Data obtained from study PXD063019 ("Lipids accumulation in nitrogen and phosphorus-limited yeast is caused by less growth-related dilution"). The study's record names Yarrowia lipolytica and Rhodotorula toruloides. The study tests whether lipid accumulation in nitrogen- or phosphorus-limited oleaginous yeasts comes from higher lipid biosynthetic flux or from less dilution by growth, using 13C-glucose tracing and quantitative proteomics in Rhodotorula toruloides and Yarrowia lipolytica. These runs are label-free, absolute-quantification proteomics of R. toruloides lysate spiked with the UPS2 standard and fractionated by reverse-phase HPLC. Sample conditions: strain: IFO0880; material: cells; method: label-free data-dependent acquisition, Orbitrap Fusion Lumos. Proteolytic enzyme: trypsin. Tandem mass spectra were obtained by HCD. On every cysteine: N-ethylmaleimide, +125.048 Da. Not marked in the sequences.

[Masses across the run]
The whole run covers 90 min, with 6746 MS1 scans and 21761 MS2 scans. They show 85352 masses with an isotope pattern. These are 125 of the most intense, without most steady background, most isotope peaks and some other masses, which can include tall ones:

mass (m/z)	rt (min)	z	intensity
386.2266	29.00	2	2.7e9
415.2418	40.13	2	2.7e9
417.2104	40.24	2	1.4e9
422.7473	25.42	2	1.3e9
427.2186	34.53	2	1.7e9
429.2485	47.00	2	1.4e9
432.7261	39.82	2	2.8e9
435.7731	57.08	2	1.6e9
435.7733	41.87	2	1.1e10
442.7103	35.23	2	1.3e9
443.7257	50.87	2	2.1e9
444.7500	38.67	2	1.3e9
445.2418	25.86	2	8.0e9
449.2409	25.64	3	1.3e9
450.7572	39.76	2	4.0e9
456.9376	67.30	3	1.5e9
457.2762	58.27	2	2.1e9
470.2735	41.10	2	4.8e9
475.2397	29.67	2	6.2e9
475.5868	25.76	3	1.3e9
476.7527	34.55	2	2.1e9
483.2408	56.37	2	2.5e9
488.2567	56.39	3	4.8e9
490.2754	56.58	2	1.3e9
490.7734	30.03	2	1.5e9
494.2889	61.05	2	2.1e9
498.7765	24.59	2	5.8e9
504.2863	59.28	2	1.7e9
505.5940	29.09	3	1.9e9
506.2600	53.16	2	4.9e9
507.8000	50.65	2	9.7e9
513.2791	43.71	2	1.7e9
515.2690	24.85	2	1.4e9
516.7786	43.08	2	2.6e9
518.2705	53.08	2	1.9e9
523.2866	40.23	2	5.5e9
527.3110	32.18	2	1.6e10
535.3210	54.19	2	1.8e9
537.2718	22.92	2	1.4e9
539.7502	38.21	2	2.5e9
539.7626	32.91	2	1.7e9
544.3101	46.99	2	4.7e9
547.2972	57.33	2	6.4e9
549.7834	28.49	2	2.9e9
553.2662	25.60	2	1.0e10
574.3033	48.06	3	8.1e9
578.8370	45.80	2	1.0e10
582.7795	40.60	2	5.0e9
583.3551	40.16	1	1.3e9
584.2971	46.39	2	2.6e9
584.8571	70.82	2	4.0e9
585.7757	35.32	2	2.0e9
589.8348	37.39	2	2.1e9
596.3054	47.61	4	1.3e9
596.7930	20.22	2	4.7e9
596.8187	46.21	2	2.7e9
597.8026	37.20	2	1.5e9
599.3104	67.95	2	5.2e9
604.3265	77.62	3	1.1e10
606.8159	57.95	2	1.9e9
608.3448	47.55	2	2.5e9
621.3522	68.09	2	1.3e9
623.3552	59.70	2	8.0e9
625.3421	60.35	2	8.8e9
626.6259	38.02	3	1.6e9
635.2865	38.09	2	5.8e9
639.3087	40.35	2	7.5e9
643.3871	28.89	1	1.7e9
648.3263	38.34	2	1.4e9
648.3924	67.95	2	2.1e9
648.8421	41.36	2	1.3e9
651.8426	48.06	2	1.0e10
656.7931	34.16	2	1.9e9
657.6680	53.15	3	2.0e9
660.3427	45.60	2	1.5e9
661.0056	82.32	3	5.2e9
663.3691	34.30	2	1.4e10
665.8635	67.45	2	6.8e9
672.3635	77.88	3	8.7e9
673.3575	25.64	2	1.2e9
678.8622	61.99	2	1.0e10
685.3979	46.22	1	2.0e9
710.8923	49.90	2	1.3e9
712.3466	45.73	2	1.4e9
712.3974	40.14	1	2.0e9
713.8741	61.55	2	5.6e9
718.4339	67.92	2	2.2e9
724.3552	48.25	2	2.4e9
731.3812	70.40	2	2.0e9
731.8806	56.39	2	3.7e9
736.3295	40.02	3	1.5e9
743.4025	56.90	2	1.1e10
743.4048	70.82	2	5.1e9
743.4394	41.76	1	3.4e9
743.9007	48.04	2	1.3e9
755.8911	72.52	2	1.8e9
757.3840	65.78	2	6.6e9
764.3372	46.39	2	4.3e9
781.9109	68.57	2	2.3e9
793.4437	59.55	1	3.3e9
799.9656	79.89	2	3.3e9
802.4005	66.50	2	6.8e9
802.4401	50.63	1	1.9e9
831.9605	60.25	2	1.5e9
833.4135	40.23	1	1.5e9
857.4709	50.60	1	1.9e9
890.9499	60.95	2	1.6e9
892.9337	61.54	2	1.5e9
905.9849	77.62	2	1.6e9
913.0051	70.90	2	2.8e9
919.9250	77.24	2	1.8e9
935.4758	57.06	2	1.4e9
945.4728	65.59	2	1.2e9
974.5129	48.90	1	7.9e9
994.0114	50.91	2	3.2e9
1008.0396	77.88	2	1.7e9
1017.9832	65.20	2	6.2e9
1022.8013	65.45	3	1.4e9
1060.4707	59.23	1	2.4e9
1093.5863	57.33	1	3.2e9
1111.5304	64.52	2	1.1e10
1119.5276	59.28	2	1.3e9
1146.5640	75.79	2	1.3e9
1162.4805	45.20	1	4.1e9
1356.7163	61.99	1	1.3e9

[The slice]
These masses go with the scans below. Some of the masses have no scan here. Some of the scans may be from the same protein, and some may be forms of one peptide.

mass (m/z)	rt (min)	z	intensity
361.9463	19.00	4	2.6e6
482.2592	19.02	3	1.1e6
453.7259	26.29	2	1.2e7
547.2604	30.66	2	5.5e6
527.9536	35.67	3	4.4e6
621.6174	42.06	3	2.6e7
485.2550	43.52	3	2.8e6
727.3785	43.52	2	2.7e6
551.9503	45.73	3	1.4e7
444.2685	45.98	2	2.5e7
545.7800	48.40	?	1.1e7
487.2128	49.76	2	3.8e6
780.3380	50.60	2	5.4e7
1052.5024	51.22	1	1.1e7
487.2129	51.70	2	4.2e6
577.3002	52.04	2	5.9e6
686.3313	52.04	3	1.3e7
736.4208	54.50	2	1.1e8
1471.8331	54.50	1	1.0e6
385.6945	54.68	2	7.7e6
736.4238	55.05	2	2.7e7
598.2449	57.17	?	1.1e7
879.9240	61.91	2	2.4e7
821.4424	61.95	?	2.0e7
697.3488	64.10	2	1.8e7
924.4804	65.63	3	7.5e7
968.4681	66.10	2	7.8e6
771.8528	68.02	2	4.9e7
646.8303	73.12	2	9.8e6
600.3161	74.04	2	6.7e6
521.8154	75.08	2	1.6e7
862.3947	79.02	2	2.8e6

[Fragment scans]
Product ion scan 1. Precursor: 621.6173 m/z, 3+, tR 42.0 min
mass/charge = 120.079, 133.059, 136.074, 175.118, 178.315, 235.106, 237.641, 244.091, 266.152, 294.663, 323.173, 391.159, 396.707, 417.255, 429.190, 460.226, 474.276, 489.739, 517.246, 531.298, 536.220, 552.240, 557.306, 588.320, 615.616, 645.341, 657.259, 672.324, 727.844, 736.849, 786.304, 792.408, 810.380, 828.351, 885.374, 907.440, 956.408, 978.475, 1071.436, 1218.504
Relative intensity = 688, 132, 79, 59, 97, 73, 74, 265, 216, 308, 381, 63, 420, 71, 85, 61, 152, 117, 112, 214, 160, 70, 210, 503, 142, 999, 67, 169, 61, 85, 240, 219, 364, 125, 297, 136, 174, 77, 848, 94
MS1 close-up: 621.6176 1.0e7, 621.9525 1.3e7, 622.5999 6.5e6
Putative peptide: DQFEHEVADFGGGGGGRK 99%
Peaks accounted for: 417.255 -> y4 | 474.276 -> y5 | 237.641 -> y5++ | 531.298 -> y6 | 266.152 -> y6++ | 588.320 -> y7 | 294.663 -> y7++ | 645.341 -> y8 | 323.173 -> y8++ | 792.408 -> y9 | 396.707 -> y9++ | 907.440 -> y10 | 978.475 -> y11 | 489.739 -> y11++ | 672.324 -> y14++ | 736.849 -> y15++ | 810.380 -> y16++ | 244.091 -> b2 | 391.159 -> b3 | 657.259 -> b5 | 786.304 -> b6 | 885.374 -> b7 | 956.408 -> b8 | 1071.436 -> b9 | 536.220 -> b9++ | 1218.504 -> b10 | 727.844 -> y15-H2O++ | 615.616 -> parent-H2O+++ | 120.079 -> imm F

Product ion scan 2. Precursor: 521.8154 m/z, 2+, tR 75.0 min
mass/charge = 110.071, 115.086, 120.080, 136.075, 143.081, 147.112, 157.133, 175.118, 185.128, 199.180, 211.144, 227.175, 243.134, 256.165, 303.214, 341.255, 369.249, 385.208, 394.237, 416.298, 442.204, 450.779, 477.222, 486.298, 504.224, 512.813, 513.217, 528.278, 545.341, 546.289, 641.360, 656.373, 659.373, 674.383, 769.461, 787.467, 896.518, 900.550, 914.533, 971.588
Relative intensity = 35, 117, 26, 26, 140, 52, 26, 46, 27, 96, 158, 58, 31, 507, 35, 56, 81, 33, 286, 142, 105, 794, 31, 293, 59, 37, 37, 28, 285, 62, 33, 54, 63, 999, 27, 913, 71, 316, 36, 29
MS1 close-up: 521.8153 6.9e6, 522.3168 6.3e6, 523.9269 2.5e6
Putative peptide: IAAEIELRK 90% / AIAEIELRK 5%
Peaks accounted for (first sequence): 147.112 -> y1 | 303.214 -> y2 | 416.298 -> y3 | 545.341 -> y4 | 787.467 -> y6 | 394.237 -> y6++ | 185.128 -> b2 | 256.165 -> b3 | 385.208 -> b4 | 896.518 -> b8 | 769.461 -> y6-H2O | 157.133 -> a2 | 512.813 -> parent-H2O++

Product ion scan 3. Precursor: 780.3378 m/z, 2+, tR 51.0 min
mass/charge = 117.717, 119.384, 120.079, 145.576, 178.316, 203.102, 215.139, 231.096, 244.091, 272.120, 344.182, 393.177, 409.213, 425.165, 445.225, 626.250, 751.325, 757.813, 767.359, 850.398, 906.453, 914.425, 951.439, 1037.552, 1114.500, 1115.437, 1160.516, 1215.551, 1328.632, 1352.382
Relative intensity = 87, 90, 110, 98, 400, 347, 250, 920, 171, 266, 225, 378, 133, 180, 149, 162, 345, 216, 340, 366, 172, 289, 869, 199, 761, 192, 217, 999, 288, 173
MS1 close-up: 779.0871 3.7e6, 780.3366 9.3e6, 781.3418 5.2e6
Putative peptide: not identified

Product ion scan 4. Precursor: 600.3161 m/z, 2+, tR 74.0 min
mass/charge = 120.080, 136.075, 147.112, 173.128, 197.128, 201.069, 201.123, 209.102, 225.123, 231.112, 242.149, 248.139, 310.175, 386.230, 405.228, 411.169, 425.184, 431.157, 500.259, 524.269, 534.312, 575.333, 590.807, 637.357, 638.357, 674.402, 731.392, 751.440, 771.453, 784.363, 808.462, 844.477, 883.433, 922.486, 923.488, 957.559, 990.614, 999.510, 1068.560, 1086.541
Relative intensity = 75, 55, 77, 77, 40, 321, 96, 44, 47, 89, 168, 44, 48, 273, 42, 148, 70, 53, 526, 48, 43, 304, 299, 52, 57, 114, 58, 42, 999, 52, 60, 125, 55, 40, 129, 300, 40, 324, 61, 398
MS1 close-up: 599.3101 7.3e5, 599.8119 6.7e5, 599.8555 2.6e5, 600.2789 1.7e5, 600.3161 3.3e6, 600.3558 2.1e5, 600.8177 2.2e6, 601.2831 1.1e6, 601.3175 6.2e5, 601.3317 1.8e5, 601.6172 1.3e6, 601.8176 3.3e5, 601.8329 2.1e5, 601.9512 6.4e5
Putative peptide: ISCPVGLVMR 99%
Peaks accounted for: 405.228 -> y3 | 575.333 -> y5 | 674.402 -> y6 | 771.453 -> y7 | 386.230 -> y7++ | 999.510 -> y8 | 500.259 -> y8++ | 1086.541 -> y9 | 201.123 -> b2 | 411.169 -> b3-H2O | 173.128 -> a2 | 197.128 -> int. PV | 425.184 -> int. CPV

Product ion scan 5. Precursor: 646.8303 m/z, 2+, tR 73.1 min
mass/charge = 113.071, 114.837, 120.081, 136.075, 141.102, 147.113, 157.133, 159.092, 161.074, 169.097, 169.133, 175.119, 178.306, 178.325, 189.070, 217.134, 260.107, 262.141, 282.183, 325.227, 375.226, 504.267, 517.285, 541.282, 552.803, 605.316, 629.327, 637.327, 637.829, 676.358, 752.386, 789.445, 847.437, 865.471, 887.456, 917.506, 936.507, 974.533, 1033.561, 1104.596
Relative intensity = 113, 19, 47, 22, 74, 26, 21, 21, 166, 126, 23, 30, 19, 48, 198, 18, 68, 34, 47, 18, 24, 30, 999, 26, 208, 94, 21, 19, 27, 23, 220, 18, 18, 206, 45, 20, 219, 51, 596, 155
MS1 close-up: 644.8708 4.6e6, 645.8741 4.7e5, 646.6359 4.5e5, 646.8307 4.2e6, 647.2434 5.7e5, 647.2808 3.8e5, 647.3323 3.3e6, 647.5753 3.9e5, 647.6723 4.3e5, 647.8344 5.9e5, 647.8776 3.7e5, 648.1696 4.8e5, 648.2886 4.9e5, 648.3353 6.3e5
Putative peptide: GMAPALFTELDK 99%
Peaks accounted for: 147.113 -> y1 | 262.141 -> y2 | 375.226 -> y3 | 504.267 -> y4 | 605.316 -> y5 | 752.386 -> y6 | 865.471 -> y7 | 936.507 -> y8 | 1033.561 -> y9 | 517.285 -> y9++ | 1104.596 -> y10 | 552.803 -> y10++ | 189.070 -> b2 | 260.107 -> b3 | 541.282 -> b6 | 161.074 -> a2 | 637.829 -> parent-H2O++ | 141.102 -> int. AP-CO | 169.097 -> int. AP | 282.183 -> int. PAL | 120.081 -> imm F

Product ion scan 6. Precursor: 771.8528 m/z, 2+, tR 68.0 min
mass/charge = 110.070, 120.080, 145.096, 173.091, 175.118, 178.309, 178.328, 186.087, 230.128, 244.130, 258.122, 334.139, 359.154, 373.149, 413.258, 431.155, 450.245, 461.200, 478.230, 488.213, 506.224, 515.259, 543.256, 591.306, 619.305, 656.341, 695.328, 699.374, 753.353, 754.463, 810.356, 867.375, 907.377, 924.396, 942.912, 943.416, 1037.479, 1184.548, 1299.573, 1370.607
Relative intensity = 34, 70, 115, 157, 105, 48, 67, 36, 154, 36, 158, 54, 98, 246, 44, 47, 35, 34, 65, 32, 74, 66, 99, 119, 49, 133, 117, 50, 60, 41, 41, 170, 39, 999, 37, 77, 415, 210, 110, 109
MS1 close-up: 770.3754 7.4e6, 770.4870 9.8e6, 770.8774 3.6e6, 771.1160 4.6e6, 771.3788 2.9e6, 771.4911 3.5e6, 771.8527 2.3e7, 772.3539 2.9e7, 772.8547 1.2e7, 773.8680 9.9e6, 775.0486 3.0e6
Putative peptide: TAADFLGGDNMFQR 99%
Peaks accounted for: 175.118 -> y1 | 450.245 -> y3 | 695.328 -> y5 | 810.356 -> y6 | 867.375 -> y7 | 924.396 -> y8 | 1037.479 -> y9 | 1184.548 -> y10 | 1299.573 -> y11 | 1370.607 -> y12 | 173.091 -> b2 | 244.130 -> b3 | 359.154 -> b4 | 506.224 -> b5 | 619.305 -> b6 | 907.377 -> y8-NH3 | 488.213 -> b5-H2O | 145.096 -> a2 | 478.230 -> a5 | 334.139 -> int. ADF | 120.080 -> imm F

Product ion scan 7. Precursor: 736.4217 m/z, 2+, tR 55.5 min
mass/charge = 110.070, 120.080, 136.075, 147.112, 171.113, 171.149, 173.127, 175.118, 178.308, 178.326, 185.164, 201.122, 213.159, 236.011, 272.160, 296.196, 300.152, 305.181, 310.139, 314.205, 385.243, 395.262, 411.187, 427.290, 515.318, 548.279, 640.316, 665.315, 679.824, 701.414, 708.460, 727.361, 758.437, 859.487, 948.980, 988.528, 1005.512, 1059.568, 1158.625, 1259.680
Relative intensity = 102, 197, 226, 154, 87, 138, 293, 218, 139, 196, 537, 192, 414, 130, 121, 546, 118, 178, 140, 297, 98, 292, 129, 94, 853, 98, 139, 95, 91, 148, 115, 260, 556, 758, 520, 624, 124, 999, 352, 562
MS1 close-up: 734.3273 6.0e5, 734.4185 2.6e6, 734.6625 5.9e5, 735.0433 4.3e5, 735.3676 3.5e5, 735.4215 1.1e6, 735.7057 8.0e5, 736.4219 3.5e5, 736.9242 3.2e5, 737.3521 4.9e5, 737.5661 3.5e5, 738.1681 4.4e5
Putative peptide: VITVAETGSVPLSAK 99%
Peaks accounted for: 147.112 -> y1 | 305.181 -> y3 | 515.318 -> y5 | 701.414 -> y7 | 758.437 -> y8 | 859.487 -> y9 | 988.528 -> y10 | 1059.568 -> y11 | 1158.625 -> y12 | 1259.680 -> y13 | 213.159 -> b2 | 314.205 -> b3 | 201.122 -> y2-NH3 | 296.196 -> b3-H2O | 395.262 -> b4-H2O | 185.164 -> a2 | 171.113 -> int. VA | 272.160 -> int. TVA | 300.152 -> int. VAE | 385.243 -> int. ITVA

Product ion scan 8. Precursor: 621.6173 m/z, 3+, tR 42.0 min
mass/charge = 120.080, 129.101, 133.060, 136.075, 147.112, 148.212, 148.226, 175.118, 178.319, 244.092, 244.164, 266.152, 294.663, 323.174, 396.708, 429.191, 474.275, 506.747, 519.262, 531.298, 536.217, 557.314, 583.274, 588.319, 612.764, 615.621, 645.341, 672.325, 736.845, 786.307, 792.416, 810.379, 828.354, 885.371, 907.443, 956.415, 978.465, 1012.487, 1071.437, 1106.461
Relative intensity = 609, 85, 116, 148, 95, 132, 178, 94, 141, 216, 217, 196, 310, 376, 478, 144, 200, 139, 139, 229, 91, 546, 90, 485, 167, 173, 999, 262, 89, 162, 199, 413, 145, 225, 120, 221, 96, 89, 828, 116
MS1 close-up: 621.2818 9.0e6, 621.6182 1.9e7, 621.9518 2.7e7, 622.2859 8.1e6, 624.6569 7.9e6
Same precursor as scan 1 and at about the same time. Recurring here: that scan's y8++, y9, y9++, y10, y11, y14++, y15++ and y16++.
Putative peptide: DQFEHEVADFGGGGGGRK 99%
Peaks accounted for: 147.112 -> y1 | 474.275 -> y5 | 531.298 -> y6 | 266.152 -> y6++ | 588.319 -> y7 | 294.663 -> y7++ | 645.341 -> y8 | 323.174 -> y8++ | 792.416 -> y9 | 396.708 -> y9++ | 907.443 -> y10 | 978.465 -> y11 | 672.325 -> y14++ | 736.845 -> y15++ | 810.379 -> y16++ | 583.274 -> y17+++ | 244.092 -> b2 | 786.307 -> b6 | 885.371 -> b7 | 956.415 -> b8 | 1071.437 -> b9 | 536.217 -> b9++ | 129.101 -> y1-H2O | 120.080 -> imm F

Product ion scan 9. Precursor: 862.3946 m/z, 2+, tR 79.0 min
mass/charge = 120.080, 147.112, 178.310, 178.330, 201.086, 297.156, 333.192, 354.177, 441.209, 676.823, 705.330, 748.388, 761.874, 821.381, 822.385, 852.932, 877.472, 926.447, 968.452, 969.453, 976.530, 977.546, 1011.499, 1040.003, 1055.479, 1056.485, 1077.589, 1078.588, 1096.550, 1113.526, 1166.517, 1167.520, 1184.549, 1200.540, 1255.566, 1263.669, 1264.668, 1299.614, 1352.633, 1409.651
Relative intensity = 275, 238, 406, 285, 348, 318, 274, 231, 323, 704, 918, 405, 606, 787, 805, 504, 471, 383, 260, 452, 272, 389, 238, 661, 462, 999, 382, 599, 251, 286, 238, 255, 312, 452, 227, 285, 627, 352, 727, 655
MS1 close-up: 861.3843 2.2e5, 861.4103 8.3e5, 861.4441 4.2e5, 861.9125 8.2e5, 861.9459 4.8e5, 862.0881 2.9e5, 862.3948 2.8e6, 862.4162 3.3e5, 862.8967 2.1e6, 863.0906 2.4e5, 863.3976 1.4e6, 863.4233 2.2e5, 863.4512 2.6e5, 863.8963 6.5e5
Putative peptide: GYGFVSYSDPEDFLK 90%
Peaks accounted for: 147.112 -> y1 | 748.388 -> y6 | 1113.526 -> y9 | 1200.540 -> y10 | 1299.614 -> y11 | 120.080 -> imm F

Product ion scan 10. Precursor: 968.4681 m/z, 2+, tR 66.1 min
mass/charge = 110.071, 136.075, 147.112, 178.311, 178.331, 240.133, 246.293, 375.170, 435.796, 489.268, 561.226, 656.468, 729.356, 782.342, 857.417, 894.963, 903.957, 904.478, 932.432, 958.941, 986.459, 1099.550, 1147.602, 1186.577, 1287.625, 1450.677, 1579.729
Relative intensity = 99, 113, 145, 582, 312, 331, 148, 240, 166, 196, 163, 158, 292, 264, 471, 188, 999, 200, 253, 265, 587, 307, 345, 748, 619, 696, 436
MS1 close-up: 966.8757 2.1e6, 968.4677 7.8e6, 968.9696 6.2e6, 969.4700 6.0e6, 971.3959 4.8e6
Putative peptide: ASVVEYTSLEGAGFGSAYK 99%
Peaks accounted for: 147.112 -> y1 | 729.356 -> y7 | 857.417 -> y9 | 986.459 -> y10 | 1099.550 -> y11 | 1186.577 -> y12 | 1287.625 -> y13 | 1450.677 -> y14 | 1579.729 -> y15 | 240.133 -> b3-H2O | 136.075 -> imm Y

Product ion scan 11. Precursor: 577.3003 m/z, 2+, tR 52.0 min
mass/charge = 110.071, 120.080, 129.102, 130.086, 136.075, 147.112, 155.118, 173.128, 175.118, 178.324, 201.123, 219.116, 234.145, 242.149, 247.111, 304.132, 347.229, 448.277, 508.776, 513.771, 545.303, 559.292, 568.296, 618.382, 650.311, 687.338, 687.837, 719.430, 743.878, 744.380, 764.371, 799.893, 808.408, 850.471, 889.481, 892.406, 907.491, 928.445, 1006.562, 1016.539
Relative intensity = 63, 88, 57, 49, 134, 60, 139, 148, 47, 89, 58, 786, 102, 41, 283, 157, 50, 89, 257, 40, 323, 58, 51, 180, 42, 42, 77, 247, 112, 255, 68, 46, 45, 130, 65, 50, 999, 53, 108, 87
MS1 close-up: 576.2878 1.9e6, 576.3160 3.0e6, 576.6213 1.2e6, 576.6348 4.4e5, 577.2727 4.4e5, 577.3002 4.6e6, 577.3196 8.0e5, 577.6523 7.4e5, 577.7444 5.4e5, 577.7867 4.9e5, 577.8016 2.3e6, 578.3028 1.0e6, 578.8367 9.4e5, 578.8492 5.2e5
Putative peptide: M(+15.99)VGMTGLTLSK 99%
Peaks accounted for: 147.112 -> y1 | 234.145 -> y2 | 347.229 -> y3 | 448.277 -> y4 | 618.382 -> y6 | 719.430 -> y7 | 850.471 -> y8 | 907.491 -> y9 | 1006.562 -> y10 | 247.111 -> b2 | 304.132 -> b3 | 129.102 -> y1-H2O | 130.086 -> y1-NH3 | 889.481 -> y9-H2O | 219.116 -> a2 | 545.303 -> parent-CH4SO++ | 568.296 -> parent-H2O++ | 173.128 -> int. LS-CO | 201.123 -> int. LS

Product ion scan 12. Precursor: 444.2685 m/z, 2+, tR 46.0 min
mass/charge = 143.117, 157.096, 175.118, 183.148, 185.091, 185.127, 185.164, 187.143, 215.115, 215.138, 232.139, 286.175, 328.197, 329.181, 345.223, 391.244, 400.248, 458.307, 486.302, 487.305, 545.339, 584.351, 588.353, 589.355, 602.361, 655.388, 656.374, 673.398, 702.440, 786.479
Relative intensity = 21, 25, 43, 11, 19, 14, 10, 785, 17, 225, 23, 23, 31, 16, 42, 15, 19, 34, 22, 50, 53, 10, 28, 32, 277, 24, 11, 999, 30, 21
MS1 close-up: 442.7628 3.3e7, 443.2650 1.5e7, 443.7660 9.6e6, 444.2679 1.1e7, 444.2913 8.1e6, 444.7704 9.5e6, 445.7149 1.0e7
Putative peptide: TLAGSIIGR 99%
Peaks accounted for: 175.118 -> y1 | 232.139 -> y2 | 345.223 -> y3 | 458.307 -> y4 | 545.339 -> y5 | 602.361 -> y6 | 673.398 -> y7 | 786.479 -> y8 | 215.138 -> b2 | 286.175 -> b3 | 215.115 -> y2-NH3 | 328.197 -> y3-NH3 | 584.351 -> y6-H2O | 655.388 -> y7-H2O | 656.374 -> y7-NH3 | 187.143 -> a2 | 185.127 -> int. LA | 329.181 -> int. LAGS

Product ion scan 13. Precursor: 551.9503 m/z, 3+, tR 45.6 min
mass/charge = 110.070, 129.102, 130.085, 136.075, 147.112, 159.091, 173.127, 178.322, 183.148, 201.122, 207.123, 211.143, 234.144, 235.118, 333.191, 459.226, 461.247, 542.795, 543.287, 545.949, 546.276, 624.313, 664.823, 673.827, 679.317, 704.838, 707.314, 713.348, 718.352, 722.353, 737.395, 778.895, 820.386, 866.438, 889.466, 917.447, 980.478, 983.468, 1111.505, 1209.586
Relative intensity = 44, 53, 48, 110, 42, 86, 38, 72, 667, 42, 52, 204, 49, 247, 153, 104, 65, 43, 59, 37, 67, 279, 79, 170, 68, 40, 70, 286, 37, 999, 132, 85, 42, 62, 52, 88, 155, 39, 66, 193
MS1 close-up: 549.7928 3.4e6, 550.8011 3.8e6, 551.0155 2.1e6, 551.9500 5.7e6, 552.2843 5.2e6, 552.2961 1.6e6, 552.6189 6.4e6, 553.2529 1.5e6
Putative peptide: PIPHTQNEIYQWK 99%
Peaks accounted for: 147.112 -> y1 | 333.191 -> y2 | 461.247 -> y3 | 624.313 -> y4 | 737.395 -> y5 | 866.438 -> y6 | 980.478 -> y7 | 1209.586 -> y9 | 673.827 -> y10++ | 722.353 -> y11++ | 778.895 -> y12++ | 211.143 -> b2 | 917.447 -> b8 | 459.226 -> b8++ | 129.102 -> y1-H2O | 130.085 -> y1-NH3 | 664.823 -> y10-H2O++ | 713.348 -> y11-H2O++ | 183.148 -> a2 | 545.949 -> parent-H2O+++ | 546.276 -> parent-NH3+++ | 207.123 -> int. PH-CO | 235.118 -> int. PH | 110.070 -> imm H | 136.075 -> imm Y | 159.091 -> imm W

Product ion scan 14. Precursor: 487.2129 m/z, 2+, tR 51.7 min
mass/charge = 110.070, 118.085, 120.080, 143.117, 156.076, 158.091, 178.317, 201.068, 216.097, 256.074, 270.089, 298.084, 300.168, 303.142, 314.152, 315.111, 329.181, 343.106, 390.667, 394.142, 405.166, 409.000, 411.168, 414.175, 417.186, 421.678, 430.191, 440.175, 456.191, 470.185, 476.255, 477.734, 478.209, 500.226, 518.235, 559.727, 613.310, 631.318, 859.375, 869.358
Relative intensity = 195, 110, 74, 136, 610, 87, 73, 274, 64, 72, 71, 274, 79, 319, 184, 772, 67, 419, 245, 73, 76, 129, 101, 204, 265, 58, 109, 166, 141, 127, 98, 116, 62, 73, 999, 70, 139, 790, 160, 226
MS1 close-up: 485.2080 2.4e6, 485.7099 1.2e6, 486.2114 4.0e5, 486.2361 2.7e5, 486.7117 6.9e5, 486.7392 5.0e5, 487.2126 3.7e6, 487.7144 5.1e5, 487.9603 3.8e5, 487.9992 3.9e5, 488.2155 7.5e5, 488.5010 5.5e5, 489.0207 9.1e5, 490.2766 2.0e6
Putative peptide: NCLTNFH 99%
Peaks accounted for: 156.076 -> y1 | 303.142 -> y2 | 417.186 -> y3 | 518.235 -> y4 | 631.318 -> y5 | 859.375 -> y6 | 430.191 -> y6++ | 343.106 -> b2 | 456.191 -> b3 | 500.226 -> y4-H2O | 613.310 -> y5-H2O | 421.678 -> y6-NH3++ | 315.111 -> a2 | 478.209 -> parent-H2O++ | 216.097 -> int. TN | 329.181 -> int. LTN | 110.070 -> imm H | 120.080 -> imm F

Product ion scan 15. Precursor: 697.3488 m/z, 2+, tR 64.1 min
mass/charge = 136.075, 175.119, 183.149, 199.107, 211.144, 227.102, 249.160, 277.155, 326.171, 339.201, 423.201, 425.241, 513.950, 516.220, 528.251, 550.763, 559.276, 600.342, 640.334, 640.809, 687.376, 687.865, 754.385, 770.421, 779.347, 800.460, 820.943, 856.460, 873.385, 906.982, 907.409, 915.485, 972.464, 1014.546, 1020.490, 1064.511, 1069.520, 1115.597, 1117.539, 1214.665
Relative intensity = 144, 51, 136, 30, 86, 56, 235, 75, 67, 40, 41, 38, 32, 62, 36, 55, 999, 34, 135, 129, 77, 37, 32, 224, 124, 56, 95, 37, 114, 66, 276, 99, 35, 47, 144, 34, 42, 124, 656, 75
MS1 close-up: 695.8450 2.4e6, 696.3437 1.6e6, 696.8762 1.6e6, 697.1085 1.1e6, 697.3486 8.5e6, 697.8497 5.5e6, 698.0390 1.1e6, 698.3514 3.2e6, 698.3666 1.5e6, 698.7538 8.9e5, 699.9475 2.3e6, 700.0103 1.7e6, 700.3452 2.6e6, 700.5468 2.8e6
Putative peptide: IYPLQNCYVR 99%
Peaks accounted for: 175.119 -> y1 | 779.347 -> y5 | 907.409 -> y6 | 1020.490 -> y7 | 1117.539 -> y8 | 559.276 -> y8++ | 640.809 -> y9++ | 277.155 -> b2 | 550.763 -> y8-NH3++ | 249.160 -> a2 | 183.149 -> int. PL-CO | 211.144 -> int. PL | 339.201 -> int. PLQ | 136.075 -> imm Y

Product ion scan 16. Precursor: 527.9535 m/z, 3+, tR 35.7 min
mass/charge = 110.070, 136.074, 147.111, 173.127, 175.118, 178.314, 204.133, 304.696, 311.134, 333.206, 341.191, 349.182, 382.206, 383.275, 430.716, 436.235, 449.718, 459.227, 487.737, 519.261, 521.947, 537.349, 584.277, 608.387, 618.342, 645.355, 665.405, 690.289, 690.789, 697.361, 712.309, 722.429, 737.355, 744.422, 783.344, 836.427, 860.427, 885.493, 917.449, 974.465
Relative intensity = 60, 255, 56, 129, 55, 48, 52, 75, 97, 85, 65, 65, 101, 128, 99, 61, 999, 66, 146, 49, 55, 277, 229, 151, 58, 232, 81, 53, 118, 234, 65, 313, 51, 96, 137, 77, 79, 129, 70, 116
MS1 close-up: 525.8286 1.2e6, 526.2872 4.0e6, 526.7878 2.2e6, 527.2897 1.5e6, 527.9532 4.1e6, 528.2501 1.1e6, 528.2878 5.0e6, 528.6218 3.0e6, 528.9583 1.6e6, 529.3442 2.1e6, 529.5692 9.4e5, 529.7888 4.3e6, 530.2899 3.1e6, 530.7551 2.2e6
Putative peptide: RILPGAGGYLNEHGK 99%
Peaks accounted for: 147.111 -> y1 | 204.133 -> y2 | 341.191 -> y3 | 584.277 -> y5 | 697.361 -> y6 | 349.182 -> y6++ | 860.427 -> y7 | 430.716 -> y7++ | 917.449 -> y8 | 459.227 -> y8++ | 974.465 -> y9 | 487.737 -> y9++ | 383.275 -> b3 | 537.349 -> b5 | 608.387 -> b6 | 304.696 -> b6++ | 665.405 -> b7 | 333.206 -> b7++ | 722.429 -> b8 | 885.493 -> b9 | 521.947 -> parent-H2O+++ | 110.070 -> imm H | 136.074 -> imm Y

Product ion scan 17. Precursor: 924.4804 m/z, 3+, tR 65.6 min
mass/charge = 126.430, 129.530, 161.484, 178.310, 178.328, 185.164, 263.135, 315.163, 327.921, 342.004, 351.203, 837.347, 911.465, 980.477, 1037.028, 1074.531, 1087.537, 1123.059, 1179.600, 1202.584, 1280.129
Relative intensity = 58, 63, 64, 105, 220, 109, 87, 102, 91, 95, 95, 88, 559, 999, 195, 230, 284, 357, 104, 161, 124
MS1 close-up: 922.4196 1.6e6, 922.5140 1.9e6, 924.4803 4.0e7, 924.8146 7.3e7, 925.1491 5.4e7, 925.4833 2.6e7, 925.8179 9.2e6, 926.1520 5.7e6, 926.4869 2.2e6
Putative peptide: VLSNLATLPASSSSQLQYPNTLSSHR 90%
Peaks accounted for: 911.465 -> y8 | 1074.531 -> y9 | 1202.584 -> y10 | 980.477 -> y18++ | 1037.028 -> y19++ | 1087.537 -> y20++ | 1123.059 -> y21++ | 1179.600 -> y22++ | 1280.129 -> y24++ | 185.164 -> a2 | 315.163 -> int. LSN

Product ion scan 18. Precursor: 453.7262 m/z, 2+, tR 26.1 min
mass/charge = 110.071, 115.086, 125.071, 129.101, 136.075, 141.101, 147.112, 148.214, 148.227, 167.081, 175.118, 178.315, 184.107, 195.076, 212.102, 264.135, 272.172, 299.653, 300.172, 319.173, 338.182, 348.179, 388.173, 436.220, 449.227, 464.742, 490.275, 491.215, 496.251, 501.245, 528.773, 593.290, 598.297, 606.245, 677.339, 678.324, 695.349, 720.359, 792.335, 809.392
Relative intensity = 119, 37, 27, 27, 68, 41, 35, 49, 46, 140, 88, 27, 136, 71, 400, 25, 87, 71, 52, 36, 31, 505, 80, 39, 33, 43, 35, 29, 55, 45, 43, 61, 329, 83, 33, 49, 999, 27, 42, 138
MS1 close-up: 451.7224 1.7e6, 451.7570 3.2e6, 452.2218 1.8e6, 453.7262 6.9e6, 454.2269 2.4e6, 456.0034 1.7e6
Putative peptide: PNPPYYR 99%
Peaks accounted for: 175.118 -> y1 | 338.182 -> y2 | 501.245 -> y3 | 598.297 -> y4 | 299.653 -> y4++ | 695.349 -> y5 | 348.179 -> y5++ | 809.392 -> y6 | 212.102 -> b2 | 678.324 -> y5-NH3 | 195.076 -> b2-NH3 | 184.107 -> a2 | 136.075 -> imm Y

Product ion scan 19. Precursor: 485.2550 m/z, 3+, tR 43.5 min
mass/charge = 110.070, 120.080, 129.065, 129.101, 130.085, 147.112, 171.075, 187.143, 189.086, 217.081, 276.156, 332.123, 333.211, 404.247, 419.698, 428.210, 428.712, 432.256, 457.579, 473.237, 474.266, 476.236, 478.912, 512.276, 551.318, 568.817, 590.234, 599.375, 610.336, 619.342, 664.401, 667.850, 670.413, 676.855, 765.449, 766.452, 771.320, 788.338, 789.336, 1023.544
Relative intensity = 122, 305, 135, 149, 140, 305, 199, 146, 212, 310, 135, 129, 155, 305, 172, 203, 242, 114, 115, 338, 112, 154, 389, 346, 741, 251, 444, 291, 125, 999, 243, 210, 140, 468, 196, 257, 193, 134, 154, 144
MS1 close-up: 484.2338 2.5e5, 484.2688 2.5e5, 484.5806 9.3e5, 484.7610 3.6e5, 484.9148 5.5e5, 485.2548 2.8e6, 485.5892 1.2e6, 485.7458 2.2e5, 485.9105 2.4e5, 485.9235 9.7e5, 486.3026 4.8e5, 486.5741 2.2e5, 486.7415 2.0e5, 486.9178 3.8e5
Putative peptide: TDTLTDHAPIIEK 99%
Peaks accounted for: 147.112 -> y1 | 276.156 -> y2 | 599.375 -> y5 | 670.413 -> y6 | 1023.544 -> y9 | 512.276 -> y9++ | 568.817 -> y10++ | 619.342 -> y11++ | 676.855 -> y12++ | 217.081 -> b2 | 129.101 -> y1-H2O | 130.085 -> y1-NH3 | 610.336 -> y11-H2O++ | 667.850 -> y12-H2O++ | 189.086 -> a2 | 110.070 -> imm H

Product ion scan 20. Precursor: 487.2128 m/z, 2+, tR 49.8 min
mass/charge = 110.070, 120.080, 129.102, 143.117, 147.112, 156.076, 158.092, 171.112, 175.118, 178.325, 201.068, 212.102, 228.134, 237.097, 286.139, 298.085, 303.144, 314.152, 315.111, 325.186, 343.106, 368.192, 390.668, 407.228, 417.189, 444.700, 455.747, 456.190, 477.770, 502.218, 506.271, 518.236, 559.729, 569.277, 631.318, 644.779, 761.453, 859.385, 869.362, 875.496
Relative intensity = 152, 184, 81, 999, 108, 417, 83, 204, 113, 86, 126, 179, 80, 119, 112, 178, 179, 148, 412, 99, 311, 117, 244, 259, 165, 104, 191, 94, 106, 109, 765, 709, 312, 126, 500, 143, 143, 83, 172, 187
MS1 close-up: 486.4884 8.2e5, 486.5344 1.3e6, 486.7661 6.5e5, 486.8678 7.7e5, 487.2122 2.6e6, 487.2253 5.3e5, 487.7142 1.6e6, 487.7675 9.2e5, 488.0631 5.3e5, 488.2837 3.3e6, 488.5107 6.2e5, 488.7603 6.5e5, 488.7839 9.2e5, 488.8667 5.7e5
Same precursor as scan 14, but 2 min earlier. Shared peaks include scan 14's b2, b3, y1, y2, y3, y4, y5 and y6.
Putative peptide: NCLTNFH 99%
Peaks accounted for: 156.076 -> y1 | 303.144 -> y2 | 417.189 -> y3 | 518.236 -> y4 | 631.318 -> y5 | 859.385 -> y6 | 343.106 -> b2 | 456.190 -> b3 | 315.111 -> a2 | 110.070 -> imm H | 120.080 -> imm F

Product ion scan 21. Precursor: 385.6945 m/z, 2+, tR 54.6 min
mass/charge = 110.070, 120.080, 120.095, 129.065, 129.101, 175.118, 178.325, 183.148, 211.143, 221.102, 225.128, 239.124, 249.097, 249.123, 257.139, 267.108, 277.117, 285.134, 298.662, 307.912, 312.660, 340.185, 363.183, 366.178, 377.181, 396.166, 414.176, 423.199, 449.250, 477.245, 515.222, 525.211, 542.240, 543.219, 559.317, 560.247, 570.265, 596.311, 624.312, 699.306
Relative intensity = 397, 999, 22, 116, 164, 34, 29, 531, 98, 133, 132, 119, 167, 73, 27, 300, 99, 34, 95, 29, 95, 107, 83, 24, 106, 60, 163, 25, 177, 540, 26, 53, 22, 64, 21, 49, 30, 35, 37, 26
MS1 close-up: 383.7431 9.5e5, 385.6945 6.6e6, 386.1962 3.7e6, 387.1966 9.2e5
Putative peptide: unassigned

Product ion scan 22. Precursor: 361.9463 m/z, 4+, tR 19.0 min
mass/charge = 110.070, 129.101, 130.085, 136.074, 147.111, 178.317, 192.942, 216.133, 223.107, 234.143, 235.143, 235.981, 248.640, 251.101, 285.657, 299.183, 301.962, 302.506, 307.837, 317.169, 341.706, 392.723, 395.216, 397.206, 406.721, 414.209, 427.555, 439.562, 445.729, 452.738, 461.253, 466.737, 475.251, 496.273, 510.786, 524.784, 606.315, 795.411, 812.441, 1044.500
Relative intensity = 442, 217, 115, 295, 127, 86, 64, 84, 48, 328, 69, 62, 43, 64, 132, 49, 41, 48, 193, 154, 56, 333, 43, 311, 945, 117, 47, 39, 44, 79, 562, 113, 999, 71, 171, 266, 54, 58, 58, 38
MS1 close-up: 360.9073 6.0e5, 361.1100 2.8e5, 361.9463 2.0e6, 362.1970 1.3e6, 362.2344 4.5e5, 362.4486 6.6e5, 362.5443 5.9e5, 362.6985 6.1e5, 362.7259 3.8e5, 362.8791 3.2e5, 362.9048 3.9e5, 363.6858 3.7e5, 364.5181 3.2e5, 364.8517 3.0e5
Putative peptide: RAADRIEHVYSK 99%
Peaks accounted for: 147.111 -> y1 | 234.143 -> y2 | 397.206 -> y3 | 496.273 -> y4 | 248.640 -> y4++ | 317.169 -> y5++ | 299.183 -> b3 | 414.209 -> b4 | 285.657 -> b5++ | 812.441 -> b7 | 406.721 -> b7++ | 475.251 -> b8++ | 524.784 -> b9++ | 606.315 -> b10++ | 129.101 -> y1-H2O | 130.085 -> y1-NH3 | 216.133 -> y2-H2O | 795.411 -> b7-NH3 | 466.737 -> b8-NH3++ | 223.107 -> int. YS-CO | 251.101 -> int. YS | 110.070 -> imm H | 136.074 -> imm Y

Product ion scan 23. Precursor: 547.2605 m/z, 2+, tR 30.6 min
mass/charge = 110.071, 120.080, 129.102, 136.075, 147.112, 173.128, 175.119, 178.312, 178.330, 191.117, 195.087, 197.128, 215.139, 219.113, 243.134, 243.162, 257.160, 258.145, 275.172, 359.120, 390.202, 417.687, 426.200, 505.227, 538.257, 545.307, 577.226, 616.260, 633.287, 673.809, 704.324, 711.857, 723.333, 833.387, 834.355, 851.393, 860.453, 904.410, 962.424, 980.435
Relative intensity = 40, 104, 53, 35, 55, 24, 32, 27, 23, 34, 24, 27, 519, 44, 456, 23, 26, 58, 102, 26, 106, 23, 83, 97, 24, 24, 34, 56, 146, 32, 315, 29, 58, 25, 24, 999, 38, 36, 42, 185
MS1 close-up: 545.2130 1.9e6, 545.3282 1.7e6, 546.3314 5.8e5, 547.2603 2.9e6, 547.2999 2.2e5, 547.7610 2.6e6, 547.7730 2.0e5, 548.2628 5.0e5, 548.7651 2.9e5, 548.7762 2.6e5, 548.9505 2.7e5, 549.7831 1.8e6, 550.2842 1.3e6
Putative peptide: LEFAQDDQK 99%
Peaks accounted for: 147.112 -> y1 | 275.172 -> y2 | 505.227 -> y4 | 633.287 -> y5 | 851.393 -> y7 | 426.200 -> y7++ | 980.435 -> y8 | 243.134 -> b2 | 390.202 -> b3 | 704.324 -> b6 | 129.102 -> y1-H2O | 257.160 -> y2-H2O | 258.145 -> y2-NH3 | 616.260 -> y5-NH3 | 833.387 -> y7-H2O | 834.355 -> y7-NH3 | 417.687 -> y7-NH3++ | 962.424 -> y8-H2O | 215.139 -> a2 | 538.257 -> parent-H2O++ | 191.117 -> int. FA-CO | 219.113 -> int. FA | 359.120 -> int. QDD | 120.080 -> imm F

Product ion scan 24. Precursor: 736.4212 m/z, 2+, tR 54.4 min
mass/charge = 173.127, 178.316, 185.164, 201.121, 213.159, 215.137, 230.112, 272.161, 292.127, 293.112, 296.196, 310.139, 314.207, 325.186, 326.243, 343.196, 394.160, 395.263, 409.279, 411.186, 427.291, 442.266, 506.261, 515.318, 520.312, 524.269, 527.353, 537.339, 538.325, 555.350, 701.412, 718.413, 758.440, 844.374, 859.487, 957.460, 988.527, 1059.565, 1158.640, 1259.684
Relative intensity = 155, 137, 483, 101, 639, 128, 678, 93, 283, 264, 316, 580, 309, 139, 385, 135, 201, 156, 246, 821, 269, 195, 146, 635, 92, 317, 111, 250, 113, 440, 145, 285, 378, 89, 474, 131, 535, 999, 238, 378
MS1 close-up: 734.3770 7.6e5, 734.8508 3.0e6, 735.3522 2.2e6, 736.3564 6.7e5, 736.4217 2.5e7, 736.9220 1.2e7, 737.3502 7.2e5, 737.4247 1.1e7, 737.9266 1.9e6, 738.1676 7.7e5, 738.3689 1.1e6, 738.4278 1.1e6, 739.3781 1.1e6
The same precursor as scan 7. Recurring here: scan 7's y5, y7, y8, y9, y10, y11, y12 and y13.
Putative peptide: VITVAETGSVPLSAK 99%
Peaks accounted for: 515.318 -> y5 | 701.412 -> y7 | 758.440 -> y8 | 859.487 -> y9 | 988.527 -> y10 | 1059.565 -> y11 | 1158.640 -> y12 | 1259.684 -> y13 | 213.159 -> b2 | 314.207 -> b3 | 201.121 -> y2-NH3 | 296.196 -> b3-H2O | 395.263 -> b4-H2O | 185.164 -> a2 | 215.137 -> int. IT | 272.161 -> int. TVA

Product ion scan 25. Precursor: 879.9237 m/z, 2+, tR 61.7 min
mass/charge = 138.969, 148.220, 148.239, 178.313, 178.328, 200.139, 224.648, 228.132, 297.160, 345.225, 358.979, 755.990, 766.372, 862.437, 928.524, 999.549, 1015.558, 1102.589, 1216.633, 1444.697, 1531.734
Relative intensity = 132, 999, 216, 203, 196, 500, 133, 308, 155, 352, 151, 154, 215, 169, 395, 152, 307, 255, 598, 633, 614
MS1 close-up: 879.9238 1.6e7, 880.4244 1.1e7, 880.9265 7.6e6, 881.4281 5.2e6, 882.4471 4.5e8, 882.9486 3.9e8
Putative peptide: NLSCGGSSGGEGALVGLR 90%
Peaks accounted for: 345.225 -> y3 | 928.524 -> y10 | 1015.558 -> y11 | 1102.589 -> y12 | 1216.633 -> y14 | 1444.697 -> y15 | 1531.734 -> y16 | 766.372 -> y16++ | 228.132 -> b2 | 297.160 -> b3-H2O | 200.139 -> a2

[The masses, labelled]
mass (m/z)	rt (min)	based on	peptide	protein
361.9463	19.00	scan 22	RAADRIEHVYSK	5'-3' exoribonuclease 1 (A0A2T0AIM4)
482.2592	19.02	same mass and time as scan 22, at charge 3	RAADRIEHVYSK	5'-3' exoribonuclease 1 (A0A2T0AIM4)
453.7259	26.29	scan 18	PNPPYYR	amidase (A0A2T0ACU1)
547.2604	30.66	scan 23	LEFAQDDQK	5'-3' exoribonuclease 1 (A0A2T0AIM4)
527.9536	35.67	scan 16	RILPGAGGYLNEHGK	5'-3' exoribonuclease 1 (A0A2T0AIM4)
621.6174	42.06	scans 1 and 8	DQFEHEVADFGGGGGGRK	5'-3' exoribonuclease 1 (A0A2T0AIM4)
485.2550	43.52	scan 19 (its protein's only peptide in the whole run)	TDTLTDHAPIIEK	BY PROTMAP: gi|472586733|gb|EMS24252.1| calcium calmodulin-dependent protein kinase [Rhodosporidium toruloides NP11] gi|647398146|emb|CDR41773.1| RHTO0S06e06018g1_1 [Rhodosporidium toruloides] (A0A0K3CC31) (rests on one peptide)
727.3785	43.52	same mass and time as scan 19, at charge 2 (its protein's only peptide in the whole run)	TDTLTDHAPIIEK	BY PROTMAP: gi|472586733|gb|EMS24252.1| calcium calmodulin-dependent protein kinase [Rhodosporidium toruloides NP11] gi|647398146|emb|CDR41773.1| RHTO0S06e06018g1_1 [Rhodosporidium toruloides] (A0A0K3CC31) (rests on one peptide)
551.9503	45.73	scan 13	PIPHTQNEIYQWK	5'-3' exoribonuclease 1 (A0A2T0AIM4)
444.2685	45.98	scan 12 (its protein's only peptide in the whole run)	TLAGSIIGR	MICOS complex subunit (A0A061BNJ2) (rests on one peptide)
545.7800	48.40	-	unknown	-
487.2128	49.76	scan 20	NCLTNFH	RPS1
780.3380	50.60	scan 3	unknown	-
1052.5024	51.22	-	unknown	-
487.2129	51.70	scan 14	NCLTNFH	RPS1
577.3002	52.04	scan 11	M(+15.99)VGMTGLTLSK	5'-3' exoribonuclease 1 (A0A2T0AIM4)
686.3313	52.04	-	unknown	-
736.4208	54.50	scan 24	VITVAETGSVPLSAK	5'-3' exoribonuclease 1 (A0A2T0AIM4)
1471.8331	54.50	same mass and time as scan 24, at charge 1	VITVAETGSVPLSAK	5'-3' exoribonuclease 1 (A0A2T0AIM4)
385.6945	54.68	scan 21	unknown	-
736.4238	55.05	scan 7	VITVAETGSVPLSAK	5'-3' exoribonuclease 1 (A0A2T0AIM4)
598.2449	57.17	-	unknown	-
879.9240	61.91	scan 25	NLSCGGSSGGEGALVGLR	amidase (A0A2T0ACU1)
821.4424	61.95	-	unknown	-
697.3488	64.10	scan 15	IYPLQNCYVR	RPS1
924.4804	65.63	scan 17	VLSNLATLPASSSSQLQYPNTLSSHR	5'-3' exoribonuclease 1 (A0A2T0AIM4)
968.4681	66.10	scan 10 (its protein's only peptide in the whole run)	ASVVEYTSLEGAGFGSAYK	Peptide chain release factor 1 (A0A2T0A210) (rests on one peptide)
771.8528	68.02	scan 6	TAADFLGGDNMFQR	BY PROTMAP: gi|472581523|gb|EMS19257.1| glycosyltransferase family 31 protein [Rhodosporidium toruloides NP11] gi|647397024|emb|CDR39791.1| RHTO0S04e09538g1_1 [Rhodosporidium toruloides] (A0A0K3C773)
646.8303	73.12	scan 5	GMAPALFTELDK	BY PROTMAP: gi|472581523|gb|EMS19257.1| glycosyltransferase family 31 protein [Rhodosporidium toruloides NP11] gi|647397024|emb|CDR39791.1| RHTO0S04e09538g1_1 [Rhodosporidium toruloides] (A0A0K3C773)
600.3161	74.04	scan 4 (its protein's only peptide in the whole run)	ISCPVGLVMR	Uncharacterized protein (A0A2T0A4F3) (rests on one peptide)
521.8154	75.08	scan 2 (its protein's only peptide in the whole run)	IAAEIELRK	Zinc finger, C6HC-type protein (A0A511KJI3) (rests on one peptide)
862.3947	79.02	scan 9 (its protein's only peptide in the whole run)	GYGFVSYSDPEDFLK	RNA-binding protein (A0A511KFT4) (rests on one peptide)

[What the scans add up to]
- Scans 1, 7, 8, 11, 13, 16, 17, 22, 23 and 24: 8 peptides of 5'-3' exoribonuclease 1 (AAT19DRAFT_8917, A0A2T0AIM4). These scans cover residues 282-296, 315-332, 368-393, 559-567, 864-888, 1022-1032 and 1203-1217 of its 1489 residues.
- Scans 5 and 6: 2 peptides of BY PROTMAP: gi|472581523|gb|EMS19257.1| glycosyltransferase family 31 protein [Rhodosporidium toruloides NP11] gi|647397024|emb|CDR39791.1| RHTO0S04e09538g1_1 [Rhodosporidium toruloides] (FGENESH: predicted gene_1.388, A0A0K3C773). These scans cover residues 79-90 and 447-460 of its 578 residues.
- Scans 14, 15 and 20: 2 peptides of Small ribosomal subunit protein eS1 (RPS1, A0A2T0A0D2). These scans cover residues 95-101 and 204-213 of its 257 residues.
- Scans 18 and 25: 2 peptides of amidase (AAT19DRAFT_12842, A0A2T0ACU1). These scans cover residues 204-221 and 337-343 of its 556 residues.